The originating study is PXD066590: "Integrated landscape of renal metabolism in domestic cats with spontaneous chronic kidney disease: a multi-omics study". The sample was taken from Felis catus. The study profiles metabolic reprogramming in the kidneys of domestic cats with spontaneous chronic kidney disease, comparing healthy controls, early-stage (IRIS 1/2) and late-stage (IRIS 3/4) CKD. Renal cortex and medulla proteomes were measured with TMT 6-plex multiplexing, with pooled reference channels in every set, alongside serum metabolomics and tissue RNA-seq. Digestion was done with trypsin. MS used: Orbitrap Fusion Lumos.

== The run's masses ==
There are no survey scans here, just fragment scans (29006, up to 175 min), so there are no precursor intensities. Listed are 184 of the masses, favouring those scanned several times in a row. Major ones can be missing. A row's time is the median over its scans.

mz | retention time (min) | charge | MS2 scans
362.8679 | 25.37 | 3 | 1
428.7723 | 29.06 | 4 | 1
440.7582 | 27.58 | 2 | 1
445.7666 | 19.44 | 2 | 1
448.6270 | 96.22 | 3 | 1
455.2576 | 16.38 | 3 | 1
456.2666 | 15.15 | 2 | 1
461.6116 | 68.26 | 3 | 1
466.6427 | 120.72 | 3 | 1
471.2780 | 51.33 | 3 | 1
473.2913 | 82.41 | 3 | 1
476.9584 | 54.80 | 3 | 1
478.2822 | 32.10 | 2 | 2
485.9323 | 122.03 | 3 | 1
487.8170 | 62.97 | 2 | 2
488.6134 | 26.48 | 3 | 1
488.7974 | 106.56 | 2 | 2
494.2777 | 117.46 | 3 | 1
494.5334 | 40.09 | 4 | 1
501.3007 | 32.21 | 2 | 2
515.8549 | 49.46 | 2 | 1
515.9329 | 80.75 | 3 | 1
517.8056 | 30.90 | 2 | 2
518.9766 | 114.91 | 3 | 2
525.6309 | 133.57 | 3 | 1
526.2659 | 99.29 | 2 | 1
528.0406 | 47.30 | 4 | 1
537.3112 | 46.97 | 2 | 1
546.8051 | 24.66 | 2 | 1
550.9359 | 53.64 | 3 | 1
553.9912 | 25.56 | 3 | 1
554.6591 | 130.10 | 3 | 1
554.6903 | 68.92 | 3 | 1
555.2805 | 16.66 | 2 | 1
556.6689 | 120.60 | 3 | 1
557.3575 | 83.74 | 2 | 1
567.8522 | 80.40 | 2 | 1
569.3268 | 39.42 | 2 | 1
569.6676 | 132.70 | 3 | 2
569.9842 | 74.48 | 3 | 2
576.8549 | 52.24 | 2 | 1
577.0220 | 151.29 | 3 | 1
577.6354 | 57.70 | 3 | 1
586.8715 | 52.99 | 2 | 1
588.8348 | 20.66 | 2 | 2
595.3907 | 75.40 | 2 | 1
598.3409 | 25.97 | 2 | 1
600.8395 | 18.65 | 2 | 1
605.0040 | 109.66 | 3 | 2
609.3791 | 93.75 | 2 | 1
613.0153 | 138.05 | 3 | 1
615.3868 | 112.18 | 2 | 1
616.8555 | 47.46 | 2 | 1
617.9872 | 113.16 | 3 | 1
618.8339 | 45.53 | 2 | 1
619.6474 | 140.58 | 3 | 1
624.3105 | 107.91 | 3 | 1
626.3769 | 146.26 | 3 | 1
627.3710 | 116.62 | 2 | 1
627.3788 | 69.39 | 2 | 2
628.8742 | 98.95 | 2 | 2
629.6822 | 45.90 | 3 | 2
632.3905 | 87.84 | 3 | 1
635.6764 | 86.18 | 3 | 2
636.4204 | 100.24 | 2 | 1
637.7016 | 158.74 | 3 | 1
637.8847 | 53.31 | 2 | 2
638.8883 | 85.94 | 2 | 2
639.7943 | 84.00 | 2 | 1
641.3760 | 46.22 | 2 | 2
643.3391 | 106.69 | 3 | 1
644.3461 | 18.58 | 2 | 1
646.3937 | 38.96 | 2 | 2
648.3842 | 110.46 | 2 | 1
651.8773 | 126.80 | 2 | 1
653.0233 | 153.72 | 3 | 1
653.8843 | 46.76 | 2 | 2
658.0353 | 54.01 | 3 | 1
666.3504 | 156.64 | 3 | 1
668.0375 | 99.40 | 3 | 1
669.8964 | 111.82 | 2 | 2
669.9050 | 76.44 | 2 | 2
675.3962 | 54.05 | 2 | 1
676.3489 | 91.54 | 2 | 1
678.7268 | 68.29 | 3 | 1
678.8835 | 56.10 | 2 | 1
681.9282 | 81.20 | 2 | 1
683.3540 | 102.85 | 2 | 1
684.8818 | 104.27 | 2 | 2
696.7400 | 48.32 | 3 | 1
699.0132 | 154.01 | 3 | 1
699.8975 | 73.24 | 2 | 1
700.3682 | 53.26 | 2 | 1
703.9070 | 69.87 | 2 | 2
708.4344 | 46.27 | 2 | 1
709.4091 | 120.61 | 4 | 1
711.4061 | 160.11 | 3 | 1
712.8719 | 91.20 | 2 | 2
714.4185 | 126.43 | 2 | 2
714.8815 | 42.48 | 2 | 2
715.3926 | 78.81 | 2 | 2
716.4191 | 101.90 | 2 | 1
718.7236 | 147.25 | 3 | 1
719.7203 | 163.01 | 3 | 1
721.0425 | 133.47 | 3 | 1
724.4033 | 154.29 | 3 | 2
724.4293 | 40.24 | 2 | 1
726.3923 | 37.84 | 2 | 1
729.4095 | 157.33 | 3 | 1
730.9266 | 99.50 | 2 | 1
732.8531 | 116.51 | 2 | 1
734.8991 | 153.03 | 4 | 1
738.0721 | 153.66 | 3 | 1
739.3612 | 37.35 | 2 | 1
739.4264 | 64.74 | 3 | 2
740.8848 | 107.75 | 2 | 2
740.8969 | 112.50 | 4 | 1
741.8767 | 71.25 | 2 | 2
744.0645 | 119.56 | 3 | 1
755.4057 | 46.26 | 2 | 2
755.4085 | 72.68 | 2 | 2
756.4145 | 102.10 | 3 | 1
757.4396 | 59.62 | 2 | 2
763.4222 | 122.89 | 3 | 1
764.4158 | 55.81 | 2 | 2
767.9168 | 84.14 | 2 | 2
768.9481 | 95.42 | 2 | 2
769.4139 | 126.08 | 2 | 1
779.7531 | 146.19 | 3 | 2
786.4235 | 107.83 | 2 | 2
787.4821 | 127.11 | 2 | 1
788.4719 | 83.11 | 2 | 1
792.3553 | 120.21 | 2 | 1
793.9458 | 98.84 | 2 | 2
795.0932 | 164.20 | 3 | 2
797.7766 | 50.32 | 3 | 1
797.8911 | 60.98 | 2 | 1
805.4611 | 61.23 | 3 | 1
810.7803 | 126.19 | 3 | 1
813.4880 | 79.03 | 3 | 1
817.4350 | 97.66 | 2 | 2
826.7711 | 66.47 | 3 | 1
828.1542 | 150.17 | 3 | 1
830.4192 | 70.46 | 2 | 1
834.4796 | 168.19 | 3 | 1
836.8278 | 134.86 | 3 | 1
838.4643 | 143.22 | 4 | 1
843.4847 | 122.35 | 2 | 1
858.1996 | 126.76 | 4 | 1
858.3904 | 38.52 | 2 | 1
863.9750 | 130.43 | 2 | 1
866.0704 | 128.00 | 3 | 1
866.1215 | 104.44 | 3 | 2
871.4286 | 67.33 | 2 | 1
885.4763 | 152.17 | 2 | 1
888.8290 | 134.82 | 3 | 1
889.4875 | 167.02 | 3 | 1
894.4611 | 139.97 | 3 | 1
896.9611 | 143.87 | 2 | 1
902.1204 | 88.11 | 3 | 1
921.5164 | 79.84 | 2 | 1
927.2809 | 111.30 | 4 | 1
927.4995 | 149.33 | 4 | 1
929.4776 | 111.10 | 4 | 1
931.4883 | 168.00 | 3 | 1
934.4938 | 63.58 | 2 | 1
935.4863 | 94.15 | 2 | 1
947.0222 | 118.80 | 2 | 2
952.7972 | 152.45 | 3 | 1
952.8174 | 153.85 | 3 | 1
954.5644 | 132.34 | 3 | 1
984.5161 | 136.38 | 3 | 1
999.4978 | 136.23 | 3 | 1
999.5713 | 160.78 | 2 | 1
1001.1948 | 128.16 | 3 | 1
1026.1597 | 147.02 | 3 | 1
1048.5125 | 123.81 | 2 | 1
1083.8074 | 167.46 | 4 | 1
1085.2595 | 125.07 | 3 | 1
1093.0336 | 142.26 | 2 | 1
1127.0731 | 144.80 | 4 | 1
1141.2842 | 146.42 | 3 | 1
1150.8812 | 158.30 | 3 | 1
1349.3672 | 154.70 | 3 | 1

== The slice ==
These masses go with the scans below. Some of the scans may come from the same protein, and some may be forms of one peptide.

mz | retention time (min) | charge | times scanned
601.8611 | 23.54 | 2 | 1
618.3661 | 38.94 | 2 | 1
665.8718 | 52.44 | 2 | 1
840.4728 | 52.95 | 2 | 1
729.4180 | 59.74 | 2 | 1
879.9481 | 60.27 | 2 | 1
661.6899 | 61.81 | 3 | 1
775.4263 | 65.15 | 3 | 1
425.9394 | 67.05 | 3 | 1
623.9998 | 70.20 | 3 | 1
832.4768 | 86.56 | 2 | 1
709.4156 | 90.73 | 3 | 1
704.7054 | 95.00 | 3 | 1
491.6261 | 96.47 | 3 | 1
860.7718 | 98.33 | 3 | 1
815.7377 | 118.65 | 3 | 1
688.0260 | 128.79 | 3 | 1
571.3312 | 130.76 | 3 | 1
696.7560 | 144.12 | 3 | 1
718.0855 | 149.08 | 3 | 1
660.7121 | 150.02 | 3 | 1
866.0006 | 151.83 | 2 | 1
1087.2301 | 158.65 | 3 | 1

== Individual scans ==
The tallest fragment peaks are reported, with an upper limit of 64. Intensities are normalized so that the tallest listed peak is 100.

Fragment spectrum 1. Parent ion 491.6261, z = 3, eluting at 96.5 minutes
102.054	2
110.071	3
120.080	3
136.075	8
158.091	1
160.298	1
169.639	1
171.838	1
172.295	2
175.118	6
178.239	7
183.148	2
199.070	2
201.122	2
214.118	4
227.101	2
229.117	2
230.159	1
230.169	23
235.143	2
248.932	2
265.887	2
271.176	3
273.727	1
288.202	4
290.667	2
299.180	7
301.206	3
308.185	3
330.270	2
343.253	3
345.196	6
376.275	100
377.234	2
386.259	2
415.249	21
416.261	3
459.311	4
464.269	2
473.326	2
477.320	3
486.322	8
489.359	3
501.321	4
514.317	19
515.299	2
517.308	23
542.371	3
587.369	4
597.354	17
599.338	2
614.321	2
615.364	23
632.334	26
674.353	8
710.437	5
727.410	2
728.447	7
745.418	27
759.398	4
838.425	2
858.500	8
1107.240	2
Annotation: 175.118 y1+ +R | 288.202 y2+ +I | 416.261 y3+ +Q | 517.308 y4+ +T | 632.334 y5+ +D | 745.418 y6+ +L | 858.500 y7+ +I | 301.206 b1+ +[TMT6plex]-A | 415.249 b2+ +N | 514.317 b3+ +V | 615.364 b4+ +T | 728.447 b5+ +I | 158.091 y1-NH3+ | 271.176 y2-NH3+ | 614.321 y5-H2O+ | 727.410 y6-H2O+ | 597.354 b4-H2O+ | 710.437 b5-H2O+ | 486.322 a3+ | 587.369 a4+ | 201.122 int(VT) | 214.118 int(NV) | 229.117 int(LD) | 230.169 whole tag
Interpretation: [TMT6plex]-ANVTILDTQIR
Posterior probability: 99%
Source protein: C2 domain-containing protein (MYOF, A0ABI7XJ63)

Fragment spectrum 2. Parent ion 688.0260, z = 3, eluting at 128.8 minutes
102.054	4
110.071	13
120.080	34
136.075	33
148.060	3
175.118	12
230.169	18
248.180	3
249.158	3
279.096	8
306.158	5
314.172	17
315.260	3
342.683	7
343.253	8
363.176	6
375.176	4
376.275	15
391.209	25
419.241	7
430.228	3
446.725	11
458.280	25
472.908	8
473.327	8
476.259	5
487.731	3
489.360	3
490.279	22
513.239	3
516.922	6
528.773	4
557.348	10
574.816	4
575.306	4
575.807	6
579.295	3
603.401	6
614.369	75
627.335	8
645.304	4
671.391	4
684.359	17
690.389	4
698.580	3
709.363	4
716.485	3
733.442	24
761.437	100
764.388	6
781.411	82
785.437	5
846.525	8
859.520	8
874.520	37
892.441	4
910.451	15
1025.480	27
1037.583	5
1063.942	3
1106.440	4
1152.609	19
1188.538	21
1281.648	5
Annotation: 175.118 y1+ +R | 306.158 y2+ +M | 419.241 y3+ +I | 490.279 y4+ +A | 627.335 y5+ +H | 314.172 y5++ | 684.359 y6+ +G | 342.683 y6++ | 781.411 y7+ +P | 391.209 y7++ | 910.451 y8+ +E | 1025.480 y9+ +D | 513.239 y9++ | 1188.538 y10+ +Y | 343.253 b1+ +[TMT6plex]-I | 458.280 b2+ +D | 557.348 b3+ +V | 614.369 b4+ +G | 761.437 b5+ +F | 874.520 b6+ +I | 1037.583 b7+ +Y | 1152.609 b8+ +D | 1281.648 b9+ +E | 764.388 y7-NH3+ | 892.441 y8-H2O+ | 446.725 y8-H2O++ | 315.260 a1+ | 733.442 a5+ | 846.525 a6+ | 279.096 int(YD) | 363.176 int(PGHA) | 476.259 int(PGHAI) | 102.054 imm E | 110.071 imm H | 120.080 imm F | 136.075 imm Y | 230.169 whole tag
Interpretation: [TMT6plex]-IDVGFIYDEPGHAIMR
Posterior probability: 99%
Source protein: C2 domain-containing protein (MYOF, A0ABI7XJ63)

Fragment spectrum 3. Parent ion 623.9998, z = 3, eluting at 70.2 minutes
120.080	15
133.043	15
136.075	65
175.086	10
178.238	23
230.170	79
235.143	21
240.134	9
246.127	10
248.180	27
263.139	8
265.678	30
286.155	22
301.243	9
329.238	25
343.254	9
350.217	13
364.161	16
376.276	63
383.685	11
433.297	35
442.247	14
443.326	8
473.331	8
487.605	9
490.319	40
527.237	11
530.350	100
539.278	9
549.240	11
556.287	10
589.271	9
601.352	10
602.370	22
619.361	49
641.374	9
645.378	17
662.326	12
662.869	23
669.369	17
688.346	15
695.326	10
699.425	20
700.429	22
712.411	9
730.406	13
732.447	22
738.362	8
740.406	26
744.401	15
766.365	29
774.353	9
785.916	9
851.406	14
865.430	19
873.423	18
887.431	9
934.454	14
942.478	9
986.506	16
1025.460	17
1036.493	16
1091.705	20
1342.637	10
Annotation: 376.276 y1+ +K[TMT6plex] | 490.319 y2+ +N | 619.361 y3+ +E | 732.447 y4+ +L | 527.237 b5+ | 695.326 b7+ +PA | 766.365 b8+ +A | 383.685 b8++ | 865.430 b9+ +V | 1025.460 b10+ +C[Carbamidomethyl] | 601.352 y3-H2O+ | 240.134 int(PAA) | 120.080 imm F | 133.043 imm C(cam) | 230.170 whole tag
Interpretation: AFHGNPAAVC[Carbamidomethyl]LLENK[TMT6plex]
Posterior probability: 99%
Source protein: Phenazine biosynthesis like protein domain containing (PBLD, A0ABI7ZBV2)

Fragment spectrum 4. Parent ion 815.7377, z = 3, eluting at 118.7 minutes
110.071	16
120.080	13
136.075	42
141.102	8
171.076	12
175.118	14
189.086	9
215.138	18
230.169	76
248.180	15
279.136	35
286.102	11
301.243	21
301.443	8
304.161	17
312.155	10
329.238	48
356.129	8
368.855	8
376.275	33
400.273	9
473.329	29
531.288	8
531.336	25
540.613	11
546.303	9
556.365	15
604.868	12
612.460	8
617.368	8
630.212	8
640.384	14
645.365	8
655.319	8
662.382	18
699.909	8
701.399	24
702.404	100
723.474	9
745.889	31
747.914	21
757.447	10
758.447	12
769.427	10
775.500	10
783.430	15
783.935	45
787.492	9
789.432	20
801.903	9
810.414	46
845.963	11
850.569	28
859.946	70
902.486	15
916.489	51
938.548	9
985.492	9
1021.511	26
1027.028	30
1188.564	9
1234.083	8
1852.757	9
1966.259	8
Annotation: 329.238 b1+ +[TMT6plex]-V | 640.384 b4+ +PVD | 769.427 b5+ +E | 1021.511 b7+ +HD | 745.889 b11++ | 810.414 b12++ +E | 859.946 b13++ +V | 916.489 b14++ +L | 189.086 y2-H2O+ | 801.903 b12-NH3++ | 301.243 a1+ | 312.155 int(PVD) | 110.071 imm H | 136.075 imm Y | 230.169 whole tag
Interpretation: [TMT6plex]-VPVDEHDVRVDEVLYEDST
Posterior probability: 90%
Source protein: 5-formyltetrahydrofolate cyclo-ligase (SNRNP70, A0ABI7ZH22)

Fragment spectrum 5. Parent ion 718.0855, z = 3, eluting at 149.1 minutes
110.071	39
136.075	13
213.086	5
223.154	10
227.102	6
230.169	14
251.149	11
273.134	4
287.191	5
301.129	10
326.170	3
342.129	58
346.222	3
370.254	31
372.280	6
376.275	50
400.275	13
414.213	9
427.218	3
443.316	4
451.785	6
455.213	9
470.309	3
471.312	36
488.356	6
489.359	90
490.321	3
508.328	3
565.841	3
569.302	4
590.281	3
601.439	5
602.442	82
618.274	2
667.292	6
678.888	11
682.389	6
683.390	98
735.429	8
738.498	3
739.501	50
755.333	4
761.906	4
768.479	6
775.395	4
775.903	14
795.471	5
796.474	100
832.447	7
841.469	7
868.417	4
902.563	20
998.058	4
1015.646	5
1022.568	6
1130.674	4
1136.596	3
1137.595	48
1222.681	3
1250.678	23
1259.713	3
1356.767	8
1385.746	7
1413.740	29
Annotation: 376.275 y1+ +K[TMT6plex] | 489.359 y2+ +I | 602.442 y3+ +L | 739.501 y4+ +H | 370.254 y4++ | 902.563 y5+ +Y | 451.785 y5++ | 1015.646 y6+ +L | 508.328 y6++ | 1130.674 y7+ +D | 565.841 y7++ | 1259.713 y8+ +E | 1356.767 y9+ +P | 678.888 y9++ | 735.429 y10++ +L | 841.469 y12++ +PD | 287.191 b1+ +[TMT6plex]-G | 400.275 b2+ +L | 471.312 b3+ +A | 683.390 b5+ +PD | 796.474 b6+ +L | 1022.568 b8+ +PE | 1137.595 b9+ +D | 1250.678 b10+ +L | 1413.740 b11+ +Y | 775.903 b12++ +H | 832.447 b13++ +L | 372.280 a2+ | 443.316 a3+ | 768.479 a6+ | 1222.681 a10+ | 1385.746 a11+ | 213.086 int(PD) | 223.154 int(HL-CO) | 227.102 int(PE) | 251.149 int(HL) | 273.134 int(YH-CO) | 301.129 int(YH) | 326.170 int(PDL) | 342.129 int(PED) | 414.213 int(LYH) | 455.213 int(DLPE) | 618.274 int(PEDLY) | 667.292 int(PDLPED) | 755.333 int(PEDLYH) | 110.071 imm H | 136.075 imm Y | 230.169 whole tag
Interpretation: [TMT6plex]-GLAPDLPEDLYHLIK[TMT6plex]
Posterior probability: 99%
Source protein: Small ribosomal subunit protein uS15 (RPS13, A0ABI7XQW3)

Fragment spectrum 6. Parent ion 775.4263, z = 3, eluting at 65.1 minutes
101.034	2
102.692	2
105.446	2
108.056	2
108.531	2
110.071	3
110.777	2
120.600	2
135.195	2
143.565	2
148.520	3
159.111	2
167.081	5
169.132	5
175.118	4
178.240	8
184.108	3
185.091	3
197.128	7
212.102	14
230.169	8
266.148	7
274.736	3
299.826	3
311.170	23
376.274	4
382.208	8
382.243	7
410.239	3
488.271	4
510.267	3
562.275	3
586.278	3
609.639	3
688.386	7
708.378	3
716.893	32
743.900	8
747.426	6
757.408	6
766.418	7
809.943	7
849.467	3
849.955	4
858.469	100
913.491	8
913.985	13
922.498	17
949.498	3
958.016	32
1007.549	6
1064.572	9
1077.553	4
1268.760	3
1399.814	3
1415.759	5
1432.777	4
Annotation: 175.118 y1+ +R | 586.278 y5+ | 1432.777 y14+ | 716.893 y14++ | 809.943 y16++ +SV | 858.469 y17++ +P | 922.498 y18++ +Q | 958.016 y19++ +A | 1007.549 y20++ +V | 1064.572 y21++ +N | 197.128 b2+ +VP | 311.170 b3+ +N | 410.239 b4+ +V | 1077.553 y10-NH3+ | 1415.759 y14-NH3+ | 708.378 y14-NH3++ | 849.467 y17-H2O++ | 849.955 y17-NH3++ | 913.491 y18-H2O++ | 913.985 y18-NH3++ | 949.498 y19-NH3++ | 169.132 a2+ | 382.243 a4+ | 167.081 int(PS-H2O) | 184.108 int(PN-CO) | 185.091 int(PS) | 212.102 int(PN) | 382.208 int(PNVA) | 510.267 int(PNVAQ)
Interpretation: VPNVAQPSVPVAAGPVVRPC[Carbamidomethyl]PGR
Posterior probability: 90%
Source protein: Alpha-2-HS-glycoprotein (AHSG, A0ABI7YYG7)

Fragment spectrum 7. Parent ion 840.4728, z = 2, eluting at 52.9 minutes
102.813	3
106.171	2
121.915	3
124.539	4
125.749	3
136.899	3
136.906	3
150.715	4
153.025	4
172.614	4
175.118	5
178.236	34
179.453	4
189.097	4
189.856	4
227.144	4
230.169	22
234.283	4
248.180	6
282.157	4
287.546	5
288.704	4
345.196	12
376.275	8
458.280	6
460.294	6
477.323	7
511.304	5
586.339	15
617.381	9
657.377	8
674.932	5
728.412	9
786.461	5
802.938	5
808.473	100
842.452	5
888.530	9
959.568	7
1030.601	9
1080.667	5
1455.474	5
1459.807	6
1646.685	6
Annotation: 376.275 y1+ +K[TMT6plex] | 477.323 y2+ +T | 345.196 b1+ +[TMT6plex]-D | 458.280 b2+ +I | 586.339 b3+ +Q | 657.377 b4+ +A | 728.412 b5+ +A | 842.452 b7+ +GG | 460.294 y2-NH3+ | 888.530 y7-CH4SO+ | 959.568 y8-CH4SO+ | 1030.601 y9-CH4SO+ | 808.473 precursor-CH4SO++ | 230.169 whole tag
Interpretation: [TMT6plex]-DIQAAGGIM[Oxidation]TTK[TMT6plex]
Posterior probability: 99%
Source protein: Glutathione hydrolase (GGT1, A0ABI7Z0N0)

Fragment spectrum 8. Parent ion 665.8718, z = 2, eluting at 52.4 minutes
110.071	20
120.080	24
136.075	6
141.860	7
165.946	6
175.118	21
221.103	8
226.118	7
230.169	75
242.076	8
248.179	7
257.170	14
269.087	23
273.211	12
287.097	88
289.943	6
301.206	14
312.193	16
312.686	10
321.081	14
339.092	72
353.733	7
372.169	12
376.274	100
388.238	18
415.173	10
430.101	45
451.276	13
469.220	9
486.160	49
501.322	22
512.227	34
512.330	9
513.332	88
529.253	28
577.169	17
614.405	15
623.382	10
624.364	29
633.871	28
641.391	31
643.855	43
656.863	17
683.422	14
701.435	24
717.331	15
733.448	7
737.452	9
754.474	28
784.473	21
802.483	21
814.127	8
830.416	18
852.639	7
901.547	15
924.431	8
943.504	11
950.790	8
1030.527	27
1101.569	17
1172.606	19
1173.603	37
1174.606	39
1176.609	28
Annotation: 175.118 y1+ +R | 529.253 y4+ +PPC[Carbamidomethyl] | 717.331 y6+ +ST | 830.416 y7+ +L | 943.504 y8+ +L | 1030.527 y9+ +S | 301.206 b1+ +[TMT6plex]-A | 388.238 b2+ +S | 501.322 b3+ +L | 614.405 b4+ +L | 701.435 b5+ +S | 802.483 b6+ +T | 415.173 y3-NH3+ | 512.227 y4-NH3+ | 683.422 b5-H2O+ | 784.473 b6-H2O+ | 273.211 a1+ | 656.863 precursor-H2O++ | 230.169 whole tag
Interpretation: [TMT6plex]-ASLLSTPPC[Carbamidomethyl]R
Posterior probability: 99%
Source protein: C2 domain-containing protein (MYOF, A0ABI7XJ63)

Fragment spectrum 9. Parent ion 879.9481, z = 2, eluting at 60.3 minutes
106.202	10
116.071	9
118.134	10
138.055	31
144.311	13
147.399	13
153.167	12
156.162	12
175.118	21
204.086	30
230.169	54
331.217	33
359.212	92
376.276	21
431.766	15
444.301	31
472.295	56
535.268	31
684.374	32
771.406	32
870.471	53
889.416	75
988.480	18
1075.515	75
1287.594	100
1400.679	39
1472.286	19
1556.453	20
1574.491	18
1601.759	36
Annotation: 175.118 y1+ +R | 535.268 y4+ +C[Carbamidomethyl]TV | 889.416 y7+ +PQE | 988.480 y8+ +V | 1075.515 y9+ +S | 1287.594 y11+ +PD | 1400.679 y12+ +L | 359.212 b1+ +[TMT6plex]-E | 472.295 b2+ +L | 684.374 b4+ +PD | 771.406 b5+ +S | 870.471 b6+ +V | 331.217 a1+ | 444.301 a2+ | 230.169 whole tag
Interpretation: [TMT6plex]-ELPDSVPQEC[Carbamidomethyl]TVR
Posterior probability: 99%
Source protein: C2 domain-containing protein (MYOF, A0ABI7XJ63)

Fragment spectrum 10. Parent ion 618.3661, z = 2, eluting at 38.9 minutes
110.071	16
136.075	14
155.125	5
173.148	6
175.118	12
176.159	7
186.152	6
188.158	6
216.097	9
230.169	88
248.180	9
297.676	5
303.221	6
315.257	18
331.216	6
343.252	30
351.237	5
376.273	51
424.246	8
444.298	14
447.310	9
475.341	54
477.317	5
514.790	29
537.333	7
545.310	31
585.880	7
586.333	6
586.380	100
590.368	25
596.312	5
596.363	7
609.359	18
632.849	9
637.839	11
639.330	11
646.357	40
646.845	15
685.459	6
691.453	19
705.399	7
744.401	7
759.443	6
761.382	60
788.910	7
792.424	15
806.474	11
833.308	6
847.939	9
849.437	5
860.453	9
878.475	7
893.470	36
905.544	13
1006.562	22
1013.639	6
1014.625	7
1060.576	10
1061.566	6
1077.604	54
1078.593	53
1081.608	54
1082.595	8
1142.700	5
Annotation: 376.273 y1+ +K[TMT6plex] | 475.341 y2+ +V | 590.368 y3+ +D | 705.399 y4+ +D | 792.424 y5+ +S | 893.470 y6+ +T | 343.252 b1+ +[TMT6plex]-L | 444.298 b2+ +T | 646.357 b4+ +SD | 761.382 b5+ +D | 860.453 b6+ +V | 315.257 a1+ | 609.359 precursor-H2O++ | 230.169 whole tag
Interpretation: [TMT6plex]-LTSDDVK[TMT6plex]
Posterior probability: 99%
Source protein: Small ribosomal subunit protein uS15 (RPS13, A0ABI7XQW3)

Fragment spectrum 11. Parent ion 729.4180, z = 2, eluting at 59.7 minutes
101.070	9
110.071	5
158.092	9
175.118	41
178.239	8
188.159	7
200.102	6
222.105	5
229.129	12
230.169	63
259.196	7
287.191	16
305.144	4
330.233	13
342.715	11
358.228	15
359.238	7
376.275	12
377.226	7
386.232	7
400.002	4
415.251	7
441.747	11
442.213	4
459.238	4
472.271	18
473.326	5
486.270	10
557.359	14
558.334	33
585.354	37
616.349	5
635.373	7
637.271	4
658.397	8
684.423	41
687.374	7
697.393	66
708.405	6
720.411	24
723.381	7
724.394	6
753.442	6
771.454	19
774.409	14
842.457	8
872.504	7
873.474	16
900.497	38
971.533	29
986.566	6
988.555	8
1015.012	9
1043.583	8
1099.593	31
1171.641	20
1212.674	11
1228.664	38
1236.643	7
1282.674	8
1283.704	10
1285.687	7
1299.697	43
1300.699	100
Annotation: 175.118 y1+ +R | 359.238 y3+ +LA | 558.334 y5+ +AQ | 687.374 y6+ +E | 774.409 y7+ +S | 873.474 y8+ +V | 986.566 y9+ +L | 1043.583 y10+ +G | 1171.641 y12+ +AG | 287.191 b1+ +[TMT6plex]-G | 358.228 b2+ +A | 415.251 b3+ +G | 472.271 b4+ +G | 585.354 b5+ +L | 684.423 b6+ +V | 771.454 b7+ +S | 900.497 b8+ +E | 971.533 b9+ +A | 1099.593 b10+ +Q | 1212.674 b11+ +L | 1283.704 b12+ +A | 158.092 y1-NH3+ | 229.129 y2-NH3+ | 753.442 b7-H2O+ | 259.196 a1+ | 330.233 a2+ | 557.359 a5+ | 872.504 a8+ | 720.411 precursor-H2O++ | 200.102 int(AQ) | 101.070 imm Q | 230.169 whole tag
Interpretation: [TMT6plex]-GAGGLVSEAQLAR
Posterior probability: 99%
Source protein: C2 domain-containing protein (MYOF, A0ABI7XJ63)

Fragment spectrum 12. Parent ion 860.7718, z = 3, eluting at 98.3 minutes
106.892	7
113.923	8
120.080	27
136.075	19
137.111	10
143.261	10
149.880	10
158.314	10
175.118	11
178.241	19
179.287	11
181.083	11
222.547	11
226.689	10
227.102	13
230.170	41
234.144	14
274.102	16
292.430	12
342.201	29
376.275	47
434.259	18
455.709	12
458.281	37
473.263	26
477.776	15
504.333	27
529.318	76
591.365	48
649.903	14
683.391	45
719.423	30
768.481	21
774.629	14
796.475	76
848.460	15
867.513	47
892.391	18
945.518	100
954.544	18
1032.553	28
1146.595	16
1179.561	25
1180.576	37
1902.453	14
Annotation: 376.275 y1+ +K[TMT6plex] | 504.333 y2+ +Q | 591.365 y3+ +S | 719.423 y4+ +Q | 848.460 y5+ +E | 945.518 y6+ +P | 473.263 y6++ | 1032.553 y7+ +S | 1146.595 y8+ +N | 458.281 b2+ +[TMT6plex]-EV | 529.318 b3+ +A | 683.391 b5+ +PG | 796.475 b6+ +L | 867.513 b7+ +A | 954.544 b8+ +S | 768.481 a6+ | 227.102 int(PE) | 274.102 int(SEG) | 120.080 imm F | 230.170 whole tag
Interpretation: [TMT6plex]-EVAPGLASEGM[Oxidation]FNSPEQSQK[TMT6plex]
Posterior probability: 99%
Source protein: Glutathione hydrolase (GGT1, A0ABI7Z0N0)

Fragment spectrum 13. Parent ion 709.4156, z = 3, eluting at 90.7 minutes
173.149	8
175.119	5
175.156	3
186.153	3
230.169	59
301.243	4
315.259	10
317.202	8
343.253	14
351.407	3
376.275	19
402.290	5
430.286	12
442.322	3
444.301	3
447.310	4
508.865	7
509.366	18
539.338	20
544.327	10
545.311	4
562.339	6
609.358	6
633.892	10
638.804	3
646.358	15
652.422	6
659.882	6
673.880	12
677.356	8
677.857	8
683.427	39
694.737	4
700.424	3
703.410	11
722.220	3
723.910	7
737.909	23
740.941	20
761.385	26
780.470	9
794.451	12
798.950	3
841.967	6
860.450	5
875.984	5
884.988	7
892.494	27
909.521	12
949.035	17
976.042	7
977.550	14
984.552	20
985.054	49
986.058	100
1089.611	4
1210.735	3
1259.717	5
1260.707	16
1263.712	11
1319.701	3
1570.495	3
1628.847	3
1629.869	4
Against scan 10, the neutral mass is about 890.51 Da heavier. Shared peaks include that scan's b1+, b2+, b4+, b5+, b6+ and y1+.
Annotation: 376.275 y1+ +K[TMT6plex] | 539.338 y2+ +Y | 652.422 y3+ +I | 909.521 y5+ +EQ | 633.892 y6++ +K[TMT6plex] | 683.427 y7++ +V | 740.941 y8++ +D | 841.967 y10++ +SD | 892.494 y11++ +T | 343.253 b1+ +[TMT6plex]-L | 444.301 b2+ +T | 646.358 b4+ +SD | 761.385 b5+ +D | 860.450 b6+ +V | 609.358 b7++ +K[TMT6plex] | 673.880 b8++ +E | 737.909 b9++ +Q | 794.451 b10++ +I | 875.984 b11++ +Y | 315.259 a1+ | 703.410 precursor-H2O+++ | 230.169 whole tag
Interpretation: [TMT6plex]-LTSDDVK[TMT6plex]EQIYK[TMT6plex]
Posterior probability: 99%
Source protein: Small ribosomal subunit protein uS15 (RPS13, A0ABI7XQW3)

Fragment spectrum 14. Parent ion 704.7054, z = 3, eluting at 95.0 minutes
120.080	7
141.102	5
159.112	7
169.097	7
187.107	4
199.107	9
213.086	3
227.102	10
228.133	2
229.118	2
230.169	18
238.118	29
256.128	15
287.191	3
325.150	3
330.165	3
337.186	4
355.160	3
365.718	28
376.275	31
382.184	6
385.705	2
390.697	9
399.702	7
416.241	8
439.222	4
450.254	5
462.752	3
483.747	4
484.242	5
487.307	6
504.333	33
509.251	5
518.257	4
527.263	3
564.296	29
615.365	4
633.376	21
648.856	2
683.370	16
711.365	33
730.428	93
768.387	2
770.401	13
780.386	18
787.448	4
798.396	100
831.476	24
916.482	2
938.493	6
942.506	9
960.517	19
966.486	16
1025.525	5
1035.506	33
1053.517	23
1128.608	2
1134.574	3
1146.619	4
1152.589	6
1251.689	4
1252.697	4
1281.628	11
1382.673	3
Annotation: 376.275 y1+ +K[TMT6plex] | 504.333 y2+ +Q | 633.376 y3+ +E | 730.428 y4+ +P | 365.718 y4++ | 831.476 y5+ +T | 416.241 y5++ | 960.517 y6+ +E | 1146.619 y8+ +SV | 287.191 b1+ +[TMT6plex]-G | 450.254 b2+ +Y | 564.296 b3+ +N | 711.365 b4+ +F | 798.396 b5+ +S | 966.486 b7+ +PA | 1053.517 b8+ +S | 1152.589 b9+ +V | 1281.628 b10+ +E | 1382.673 b11+ +T | 487.307 y2-NH3+ | 615.365 y3-H2O+ | 942.506 y6-H2O+ | 1128.608 y8-H2O+ | 648.856 y10-H2O++ | 780.386 b5-H2O+ | 1035.506 b8-H2O+ | 1134.574 b9-H2O+ | 683.370 a4+ | 770.401 a5+ | 938.493 a7+ | 1025.525 a8+ | 141.102 int(PA-CO) | 159.112 int(SV-CO) | 169.097 int(PA) | 187.107 int(SV) | 199.107 int(TP) | 227.102 int(PE) | 229.118 int(VE) | 238.118 int(SPA-H2O) | 256.128 int(SPA) | 330.165 int(VET) | 355.160 int(PEQ) | 484.242 int(PASVE) | 120.080 imm F | 230.169 whole tag
Interpretation: [TMT6plex]-GYNFSPASVETPEQK[TMT6plex]
Posterior probability: 99%
Source protein: Glutathione hydrolase (GGT1, A0ABI7Z0N0)

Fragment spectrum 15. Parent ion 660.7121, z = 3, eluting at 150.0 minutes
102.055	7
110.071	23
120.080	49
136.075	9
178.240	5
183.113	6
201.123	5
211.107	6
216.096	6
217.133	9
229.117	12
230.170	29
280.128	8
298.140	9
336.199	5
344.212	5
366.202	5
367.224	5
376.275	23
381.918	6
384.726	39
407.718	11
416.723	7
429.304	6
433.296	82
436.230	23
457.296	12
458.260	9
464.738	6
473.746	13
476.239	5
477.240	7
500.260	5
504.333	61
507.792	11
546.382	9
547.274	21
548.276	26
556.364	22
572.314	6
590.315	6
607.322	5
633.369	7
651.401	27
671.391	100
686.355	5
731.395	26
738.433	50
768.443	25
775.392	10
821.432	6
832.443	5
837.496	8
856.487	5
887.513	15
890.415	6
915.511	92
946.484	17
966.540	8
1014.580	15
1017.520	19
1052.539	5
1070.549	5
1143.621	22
Annotation: 376.275 y1+ +K[TMT6plex] | 433.296 y2+ +G | 504.333 y3+ +A | 651.401 y4+ +F | 738.433 y5+ +S | 837.496 y6+ +V | 966.540 y7+ +E | 344.212 b1+ +[TMT6plex]-N | 457.296 b2+ +L | 556.364 b3+ +V | 671.391 b4+ +D | 768.443 b5+ +P | 915.511 b6+ +F | 1014.580 b7+ +V | 1143.621 b8+ +E | 429.304 a2+ | 887.513 a6+ | 201.123 int(VE-CO) | 211.107 int(VE-H2O) | 229.117 int(VE) | 102.055 imm E | 120.080 imm F | 230.170 whole tag
Interpretation: [TMT6plex]-NLVDPFVEVSFAGK[TMT6plex]
Posterior probability: 99%
Source protein: C2 domain-containing protein (MYOF, A0ABI7XJ63)

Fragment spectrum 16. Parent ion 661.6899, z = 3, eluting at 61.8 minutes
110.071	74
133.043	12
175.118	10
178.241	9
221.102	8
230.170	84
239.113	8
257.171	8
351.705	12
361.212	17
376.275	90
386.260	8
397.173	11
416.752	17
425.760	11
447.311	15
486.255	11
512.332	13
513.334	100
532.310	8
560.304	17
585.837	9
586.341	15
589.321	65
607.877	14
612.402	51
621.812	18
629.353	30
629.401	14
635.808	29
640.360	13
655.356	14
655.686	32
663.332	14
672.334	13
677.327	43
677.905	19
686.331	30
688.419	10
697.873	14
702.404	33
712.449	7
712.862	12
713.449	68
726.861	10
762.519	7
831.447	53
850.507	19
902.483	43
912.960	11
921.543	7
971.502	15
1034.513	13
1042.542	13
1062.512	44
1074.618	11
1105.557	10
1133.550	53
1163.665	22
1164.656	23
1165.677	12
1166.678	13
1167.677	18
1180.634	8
Annotation: 376.275 y1+ +K[TMT6plex] | 513.334 y2+ +H | 257.171 y2++ | 612.402 y3+ +V | 713.449 y4+ +T | 850.507 y5+ +H | 425.760 y5++ | 921.543 y6+ +A | 697.873 y10++ | 361.212 b1+ +[TMT6plex]-M | 589.321 b3+ +ID | 702.404 b4+ +I | 831.447 b5+ +E | 902.483 b6+ +A | 1062.512 b7+ +C[Carbamidomethyl] | 1133.550 b8+ +A | 635.808 b9++ +H | 686.331 b10++ +T | 416.752 y5-H2O++ | 677.327 b10-H2O++ | 726.861 b11-H2O++ | 1034.513 a7+ | 1105.557 a8+ | 655.686 precursor-H2O+++ | 221.102 int(HT-H2O) | 239.113 int(HT) | 110.071 imm H | 133.043 imm C(cam) | 230.170 whole tag
Interpretation: [TMT6plex]-MIDIEAC[Carbamidomethyl]AHTVHK[TMT6plex]
Posterior probability: 99%
Source protein: Cystathionine gamma-lyase (CTH, A0ABI7Y2U1)

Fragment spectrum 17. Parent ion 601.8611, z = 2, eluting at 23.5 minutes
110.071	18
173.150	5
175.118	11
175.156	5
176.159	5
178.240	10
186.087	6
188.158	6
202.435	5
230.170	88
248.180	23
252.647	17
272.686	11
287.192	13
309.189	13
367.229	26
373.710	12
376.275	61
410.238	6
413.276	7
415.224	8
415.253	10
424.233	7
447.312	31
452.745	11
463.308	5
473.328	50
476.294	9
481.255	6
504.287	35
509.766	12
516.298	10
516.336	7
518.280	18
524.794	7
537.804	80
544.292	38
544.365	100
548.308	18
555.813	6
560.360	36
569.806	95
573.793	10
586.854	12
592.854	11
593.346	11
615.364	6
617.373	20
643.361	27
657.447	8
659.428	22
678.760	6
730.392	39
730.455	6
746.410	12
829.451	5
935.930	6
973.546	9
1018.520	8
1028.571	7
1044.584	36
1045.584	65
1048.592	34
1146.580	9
Annotation: 376.275 y1+ +K[TMT6plex] | 473.328 y2+ +P | 560.360 y3+ +S | 659.428 y4+ +V | 287.192 b1+ +[TMT6plex]-G | 415.253 b2+ +Q | 544.292 b3+ +E | 643.361 b4+ +V | 730.392 b5+ +S | 516.298 a3+ | 615.364 a4+ | 592.854 precursor-H2O++ | 593.346 precursor-NH3++ | 230.170 whole tag
Interpretation: [TMT6plex]-GQEVSPK[TMT6plex]
Posterior probability: 99%
Source protein: Ubiquitin carboxyl-terminal hydrolase (UCHL1, A0ABI7ZPN9)

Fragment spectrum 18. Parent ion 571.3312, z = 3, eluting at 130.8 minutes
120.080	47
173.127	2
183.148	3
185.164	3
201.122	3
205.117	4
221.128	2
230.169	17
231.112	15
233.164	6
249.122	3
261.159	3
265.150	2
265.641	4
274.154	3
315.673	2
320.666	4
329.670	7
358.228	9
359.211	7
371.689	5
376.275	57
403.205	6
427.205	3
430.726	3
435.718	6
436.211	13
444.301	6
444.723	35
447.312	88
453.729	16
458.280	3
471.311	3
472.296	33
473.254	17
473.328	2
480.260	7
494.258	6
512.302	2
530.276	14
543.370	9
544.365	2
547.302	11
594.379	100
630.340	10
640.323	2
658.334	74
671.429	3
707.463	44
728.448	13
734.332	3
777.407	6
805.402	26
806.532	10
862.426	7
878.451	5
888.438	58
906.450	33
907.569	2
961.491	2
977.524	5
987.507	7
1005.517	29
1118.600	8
Annotation: 376.275 y1+ +K[TMT6plex] | 447.312 y2+ +A | 594.379 y3+ +F | 707.463 y4+ +L | 806.532 y5+ +V | 358.228 b1+ +[TMT6plex]-Q | 473.254 b2+ +D | 530.276 b3+ +G | 658.334 b4+ +Q | 805.402 b5+ +F | 906.450 b6+ +T | 1005.517 b7+ +V | 1118.600 b8+ +L | 640.323 b4-H2O+ | 888.438 b6-H2O+ | 987.507 b7-H2O+ | 630.340 a4+ | 777.407 a5+ | 878.451 a6+ | 977.524 a7+ | 173.127 int(TV-CO) | 201.122 int(TV) | 221.128 int(FT-CO) | 231.112 int(FT-H2O) | 233.164 int(LF-CO) | 249.122 int(FT) | 261.159 int(LF) | 120.080 imm F | 230.169 whole tag
Interpretation: [TMT6plex]-QDGQFTVLFAK[TMT6plex]
Posterior probability: 99%
Source protein: Alpha-2-HS-glycoprotein (AHSG, A0ABI7YYG7)

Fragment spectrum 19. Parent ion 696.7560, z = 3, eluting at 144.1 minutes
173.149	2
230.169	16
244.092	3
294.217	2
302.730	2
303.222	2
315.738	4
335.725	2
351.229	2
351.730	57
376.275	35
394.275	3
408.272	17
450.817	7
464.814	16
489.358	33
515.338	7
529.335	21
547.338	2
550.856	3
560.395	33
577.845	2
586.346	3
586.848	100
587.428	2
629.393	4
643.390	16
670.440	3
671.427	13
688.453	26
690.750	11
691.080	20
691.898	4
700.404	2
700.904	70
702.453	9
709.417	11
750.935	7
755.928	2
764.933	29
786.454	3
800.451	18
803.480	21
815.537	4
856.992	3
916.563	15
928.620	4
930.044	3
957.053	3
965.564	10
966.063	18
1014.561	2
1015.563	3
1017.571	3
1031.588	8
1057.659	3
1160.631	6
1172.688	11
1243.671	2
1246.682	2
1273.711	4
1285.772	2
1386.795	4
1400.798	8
Annotation: 376.275 y1+ +K[TMT6plex] | 489.358 y2+ +L | 560.395 y3+ +A | 688.453 y4+ +Q | 803.480 y5+ +D | 916.563 y6+ +L | 1031.588 y7+ +D | 1160.631 y8+ +E | 1273.711 y9+ +L | 1386.795 y10+ +I | 587.428 b1+ +[TMT6plex]-K[TMT6plex] | 294.217 b1++ | 702.453 b2+ +D | 351.730 b2++ | 815.537 b3+ +I | 408.272 b3++ | 928.620 b4+ +L | 464.814 b4++ | 1057.659 b5+ +E | 529.335 b5++ | 1172.688 b6+ +D | 586.848 b6++ | 1285.772 b7+ +L | 643.390 b7++ | 1400.798 b8+ +D | 700.904 b8++ | 764.933 b9++ +Q | 800.451 b10++ +A | 856.992 b11++ +L | 670.440 y4-H2O+ | 671.427 y4-NH3+ | 786.454 y5-NH3+ | 1014.561 y7-NH3+ | 577.845 b6-H2O++ | 691.898 b8-H2O++ | 755.928 b9-H2O++ | 690.750 precursor-H2O+++ | 691.080 precursor-NH3+++ | 244.092 int(DQ) | 230.169 whole tag | 1015.563 y7-NH3+ 13C
Interpretation: [TMT6plex]-K[TMT6plex]DILEDLDQALK[TMT6plex]
Posterior probability: 99%
Source protein: Cystathionine gamma-lyase (CTH, A0ABI7Y2U1)

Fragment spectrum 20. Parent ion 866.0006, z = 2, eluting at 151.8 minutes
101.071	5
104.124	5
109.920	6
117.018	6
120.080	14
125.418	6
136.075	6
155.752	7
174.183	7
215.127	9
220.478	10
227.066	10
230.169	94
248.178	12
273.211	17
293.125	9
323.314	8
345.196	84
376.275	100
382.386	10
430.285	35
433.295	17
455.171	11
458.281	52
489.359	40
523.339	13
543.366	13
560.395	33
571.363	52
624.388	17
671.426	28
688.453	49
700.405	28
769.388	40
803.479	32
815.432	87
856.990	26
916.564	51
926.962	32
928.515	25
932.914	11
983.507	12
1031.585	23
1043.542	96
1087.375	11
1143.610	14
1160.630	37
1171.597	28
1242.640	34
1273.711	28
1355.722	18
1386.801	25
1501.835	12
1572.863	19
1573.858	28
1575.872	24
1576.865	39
Compared with scan 19, the neutral mass is about 357.26 Da lighter. The peaks in common include scan 19's y3+, y4+, y5+, y6+, y7+, y8+, y9+ and y10+. Moved by the same mass: scan 19's b2+ to 345.196 (b1+ here), b3+ to 458.281 (b2+ here), b4+ to 571.363 (b3+ here), b5+ to 700.405 (b4+ here), b6+ to 815.432 (b5+ here).
Annotation: 376.275 y1+ +K[TMT6plex] | 489.359 y2+ +L | 560.395 y3+ +A | 688.453 y4+ +Q | 803.479 y5+ +D | 916.564 y6+ +L | 1031.585 y7+ +D | 1160.630 y8+ +E | 1273.711 y9+ +L | 1386.801 y10+ +I | 345.196 b1+ +[TMT6plex]-D | 458.281 b2+ +I | 571.363 b3+ +L | 700.405 b4+ +E | 815.432 b5+ +D | 928.515 b6+ +L | 1043.542 b7+ +D | 1171.597 b8+ +Q | 1242.640 b9+ +A | 1355.722 b10+ +L | 671.426 y4-NH3+ | 1143.610 y8-NH3+ | 430.285 a2+ | 543.366 a3+ | 856.990 precursor-H2O++ | 101.071 imm Q | 230.169 whole tag
Interpretation: [TMT6plex]-DILEDLDQALK[TMT6plex]
Posterior probability: 99%
Source protein: Cystathionine gamma-lyase (CTH, A0ABI7Y2U1)

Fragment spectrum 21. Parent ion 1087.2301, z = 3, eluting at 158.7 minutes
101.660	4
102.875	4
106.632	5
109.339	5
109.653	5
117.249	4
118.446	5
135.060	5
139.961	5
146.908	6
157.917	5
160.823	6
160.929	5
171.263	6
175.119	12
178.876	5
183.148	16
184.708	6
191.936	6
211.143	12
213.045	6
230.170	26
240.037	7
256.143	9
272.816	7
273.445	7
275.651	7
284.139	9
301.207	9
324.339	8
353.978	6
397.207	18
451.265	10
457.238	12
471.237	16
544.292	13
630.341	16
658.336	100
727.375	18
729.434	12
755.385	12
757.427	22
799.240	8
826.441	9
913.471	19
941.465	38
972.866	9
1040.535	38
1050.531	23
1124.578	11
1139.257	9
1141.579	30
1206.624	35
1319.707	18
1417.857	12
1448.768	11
Annotation: 175.119 y1+ +R | 451.265 y3+ +YI | 727.375 y5+ +FE | 826.441 y6+ +V | 1050.531 y8+ +SH | 1206.624 y10+ +GV | 1319.707 y11+ +L | 301.207 b1+ +[TMT6plex]-A | 544.292 b3+ +EN | 658.336 b4+ +N | 755.385 b5+ +P | 941.465 b6+ +W | 1040.535 b7+ +V | 1141.579 b8+ +T | 630.341 a4+ | 913.471 a6+ | 183.148 int(PI-CO) | 211.143 int(PI) | 256.143 int(PW-CO) | 284.139 int(PW) | 397.207 int(PIAD) | 471.237 int(SHVF) | 230.170 whole tag
Interpretation: [TMT6plex]-AENNPWVTPIADQFQLGVSHVFEYIR
Posterior probability: 98%
Source protein: Disease resistance R13L4/SHOC-2-like LRR domain-containing protein (RSU1, A0ABI7YST8)

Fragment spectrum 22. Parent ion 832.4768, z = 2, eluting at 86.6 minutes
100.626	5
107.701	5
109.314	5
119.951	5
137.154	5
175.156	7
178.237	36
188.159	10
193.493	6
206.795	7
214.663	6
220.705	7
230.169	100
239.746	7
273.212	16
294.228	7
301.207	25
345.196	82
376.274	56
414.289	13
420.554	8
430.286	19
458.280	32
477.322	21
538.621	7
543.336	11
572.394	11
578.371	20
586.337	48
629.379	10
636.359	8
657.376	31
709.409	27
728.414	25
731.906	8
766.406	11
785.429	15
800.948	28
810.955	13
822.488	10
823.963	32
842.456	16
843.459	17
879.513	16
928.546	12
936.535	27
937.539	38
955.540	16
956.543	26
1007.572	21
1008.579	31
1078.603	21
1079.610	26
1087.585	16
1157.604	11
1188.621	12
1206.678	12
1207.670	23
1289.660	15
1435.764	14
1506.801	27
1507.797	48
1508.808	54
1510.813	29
Against scan 7, the neutral mass is about 15.99 Da lighter. Shared peaks include scan 7's b1+, b2+, b3+, b4+, b5+, b7+, y1+ and y2+.
Annotation: 376.274 y1+ +K[TMT6plex] | 477.322 y2+ +T | 578.371 y3+ +T | 709.409 y4+ +M | 822.488 y5+ +I | 879.513 y6+ +G | 936.535 y7+ +G | 1007.572 y8+ +A | 1078.603 y9+ +A | 1206.678 y10+ +Q | 345.196 b1+ +[TMT6plex]-D | 458.280 b2+ +I | 586.337 b3+ +Q | 657.376 b4+ +A | 728.414 b5+ +A | 785.429 b6+ +G | 842.456 b7+ +G | 955.540 b8+ +I | 430.286 a2+ | 629.379 a4+ | 823.963 precursor-NH3++ | 230.169 whole tag | 843.459 b7+ 13C | 1079.610 y9+ 13C
Interpretation: [TMT6plex]-DIQAAGGIMTTK[TMT6plex]
Posterior probability: 99%
Source protein: Glutathione hydrolase (GGT1, A0ABI7Z0N0)

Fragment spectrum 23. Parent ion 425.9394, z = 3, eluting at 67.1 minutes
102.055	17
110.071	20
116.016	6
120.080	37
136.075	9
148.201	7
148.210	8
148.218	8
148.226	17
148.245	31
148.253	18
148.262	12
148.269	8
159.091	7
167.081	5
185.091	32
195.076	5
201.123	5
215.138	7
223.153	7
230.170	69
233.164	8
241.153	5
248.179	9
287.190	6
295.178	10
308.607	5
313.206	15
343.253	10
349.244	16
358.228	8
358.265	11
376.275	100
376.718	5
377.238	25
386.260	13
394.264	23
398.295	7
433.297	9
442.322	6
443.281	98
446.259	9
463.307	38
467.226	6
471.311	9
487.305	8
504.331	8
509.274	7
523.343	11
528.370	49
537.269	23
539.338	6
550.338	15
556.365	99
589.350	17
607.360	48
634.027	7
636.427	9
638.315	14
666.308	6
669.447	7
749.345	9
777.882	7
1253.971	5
Annotation: 376.275 y1+ +K[TMT6plex] | 463.307 y2+ +S | 550.338 y3+ +S | 607.360 y4+ +G | 343.253 b1+ +[TMT6plex]-I | 442.322 b2+ +V | 556.365 b3+ +N | 669.447 b4+ +L | 358.265 y1-H2O+ | 223.153 y2-H2O++ | 589.350 y4-H2O+ | 295.178 y4-H2O++ | 539.338 b3-NH3+ | 528.370 a3+ | 230.170 whole tag
Interpretation: [TMT6plex]-IVNLGSSK[TMT6plex]
Posterior probability: 99%
Source protein: PHD finger protein 5A (PHF5A, A0ABI8AG18)

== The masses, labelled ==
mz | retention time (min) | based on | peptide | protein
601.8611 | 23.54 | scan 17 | [TMT6plex]-GQEVSPK[TMT6plex] | UCHL1
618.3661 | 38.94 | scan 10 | [TMT6plex]-LTSDDVK[TMT6plex] | RPS13
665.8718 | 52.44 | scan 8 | [TMT6plex]-ASLLSTPPC[Carbamidomethyl]R | MYOF
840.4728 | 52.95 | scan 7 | [TMT6plex]-DIQAAGGIM[Oxidation]TTK[TMT6plex] | GGT1
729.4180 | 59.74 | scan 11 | [TMT6plex]-GAGGLVSEAQLAR | MYOF
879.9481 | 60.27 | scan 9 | [TMT6plex]-ELPDSVPQEC[Carbamidomethyl]TVR | MYOF
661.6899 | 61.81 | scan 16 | [TMT6plex]-MIDIEAC[Carbamidomethyl]AHTVHK[TMT6plex] | CTH
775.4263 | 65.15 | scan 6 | VPNVAQPSVPVAAGPVVRPC[Carbamidomethyl]PGR | AHSG
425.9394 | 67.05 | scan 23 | [TMT6plex]-IVNLGSSK[TMT6plex] | PHF5A
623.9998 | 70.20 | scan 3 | AFHGNPAAVC[Carbamidomethyl]LLENK[TMT6plex] | PBLD
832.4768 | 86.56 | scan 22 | [TMT6plex]-DIQAAGGIMTTK[TMT6plex] | GGT1
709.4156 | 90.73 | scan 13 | [TMT6plex]-LTSDDVK[TMT6plex]EQIYK[TMT6plex] | RPS13
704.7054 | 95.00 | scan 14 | [TMT6plex]-GYNFSPASVETPEQK[TMT6plex] | GGT1
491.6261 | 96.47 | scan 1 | [TMT6plex]-ANVTILDTQIR | MYOF
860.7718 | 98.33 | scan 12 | [TMT6plex]-EVAPGLASEGM[Oxidation]FNSPEQSQK[TMT6plex] | GGT1
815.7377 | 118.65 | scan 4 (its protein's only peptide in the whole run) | [TMT6plex]-VPVDEHDVRVDEVLYEDST | SNRNP70 (rests on one peptide)
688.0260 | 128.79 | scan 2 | [TMT6plex]-IDVGFIYDEPGHAIMR | MYOF
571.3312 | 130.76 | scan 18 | [TMT6plex]-QDGQFTVLFAK[TMT6plex] | AHSG
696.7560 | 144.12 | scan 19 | [TMT6plex]-K[TMT6plex]DILEDLDQALK[TMT6plex] | CTH
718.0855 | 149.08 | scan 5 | [TMT6plex]-GLAPDLPEDLYHLIK[TMT6plex] | RPS13
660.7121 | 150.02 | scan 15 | [TMT6plex]-NLVDPFVEVSFAGK[TMT6plex] | MYOF
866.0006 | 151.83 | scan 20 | [TMT6plex]-DILEDLDQALK[TMT6plex] | CTH
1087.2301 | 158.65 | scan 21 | [TMT6plex]-AENNPWVTPIADQFQLGVSHVFEYIR | RSU1

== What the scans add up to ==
- Scans 1, 2, 8, 9, 11 and 15: 6 peptides of C2 domain-containing protein (MYOF, A0ABI7XJ63). These scans cover residues 168-180, 282-297, 393-406, 713-723, 1417-1426 and 1563-1575 of its 2080 residues.
- Scans 5, 10 and 13: 3 peptides of Small ribosomal subunit protein uS15 (RPS13, A0ABI7XQW3). These scans cover residues 28-39 and 79-93 of its 143 residues.
- Scans 6 and 18: 2 peptides of Alpha-2-HS-glycoprotein (AHSG, A0ABI7YYG7). These scans cover residues 121-131 and 333-355 of its 361 residues.
- Scans 7, 12, 14 and 22: 3 peptides of Glutathione hydrolase (GGT1, A0ABI7Z0N0). These scans cover residues 107-126, 239-250 and 294-308 of its 568 residues.
- Scans 16, 19 and 20: 3 peptides of Cystathionine gamma-lyase (CTH, A0ABI7Y2U1). These scans cover residues 166-178 and 384-395 of its 405 residues.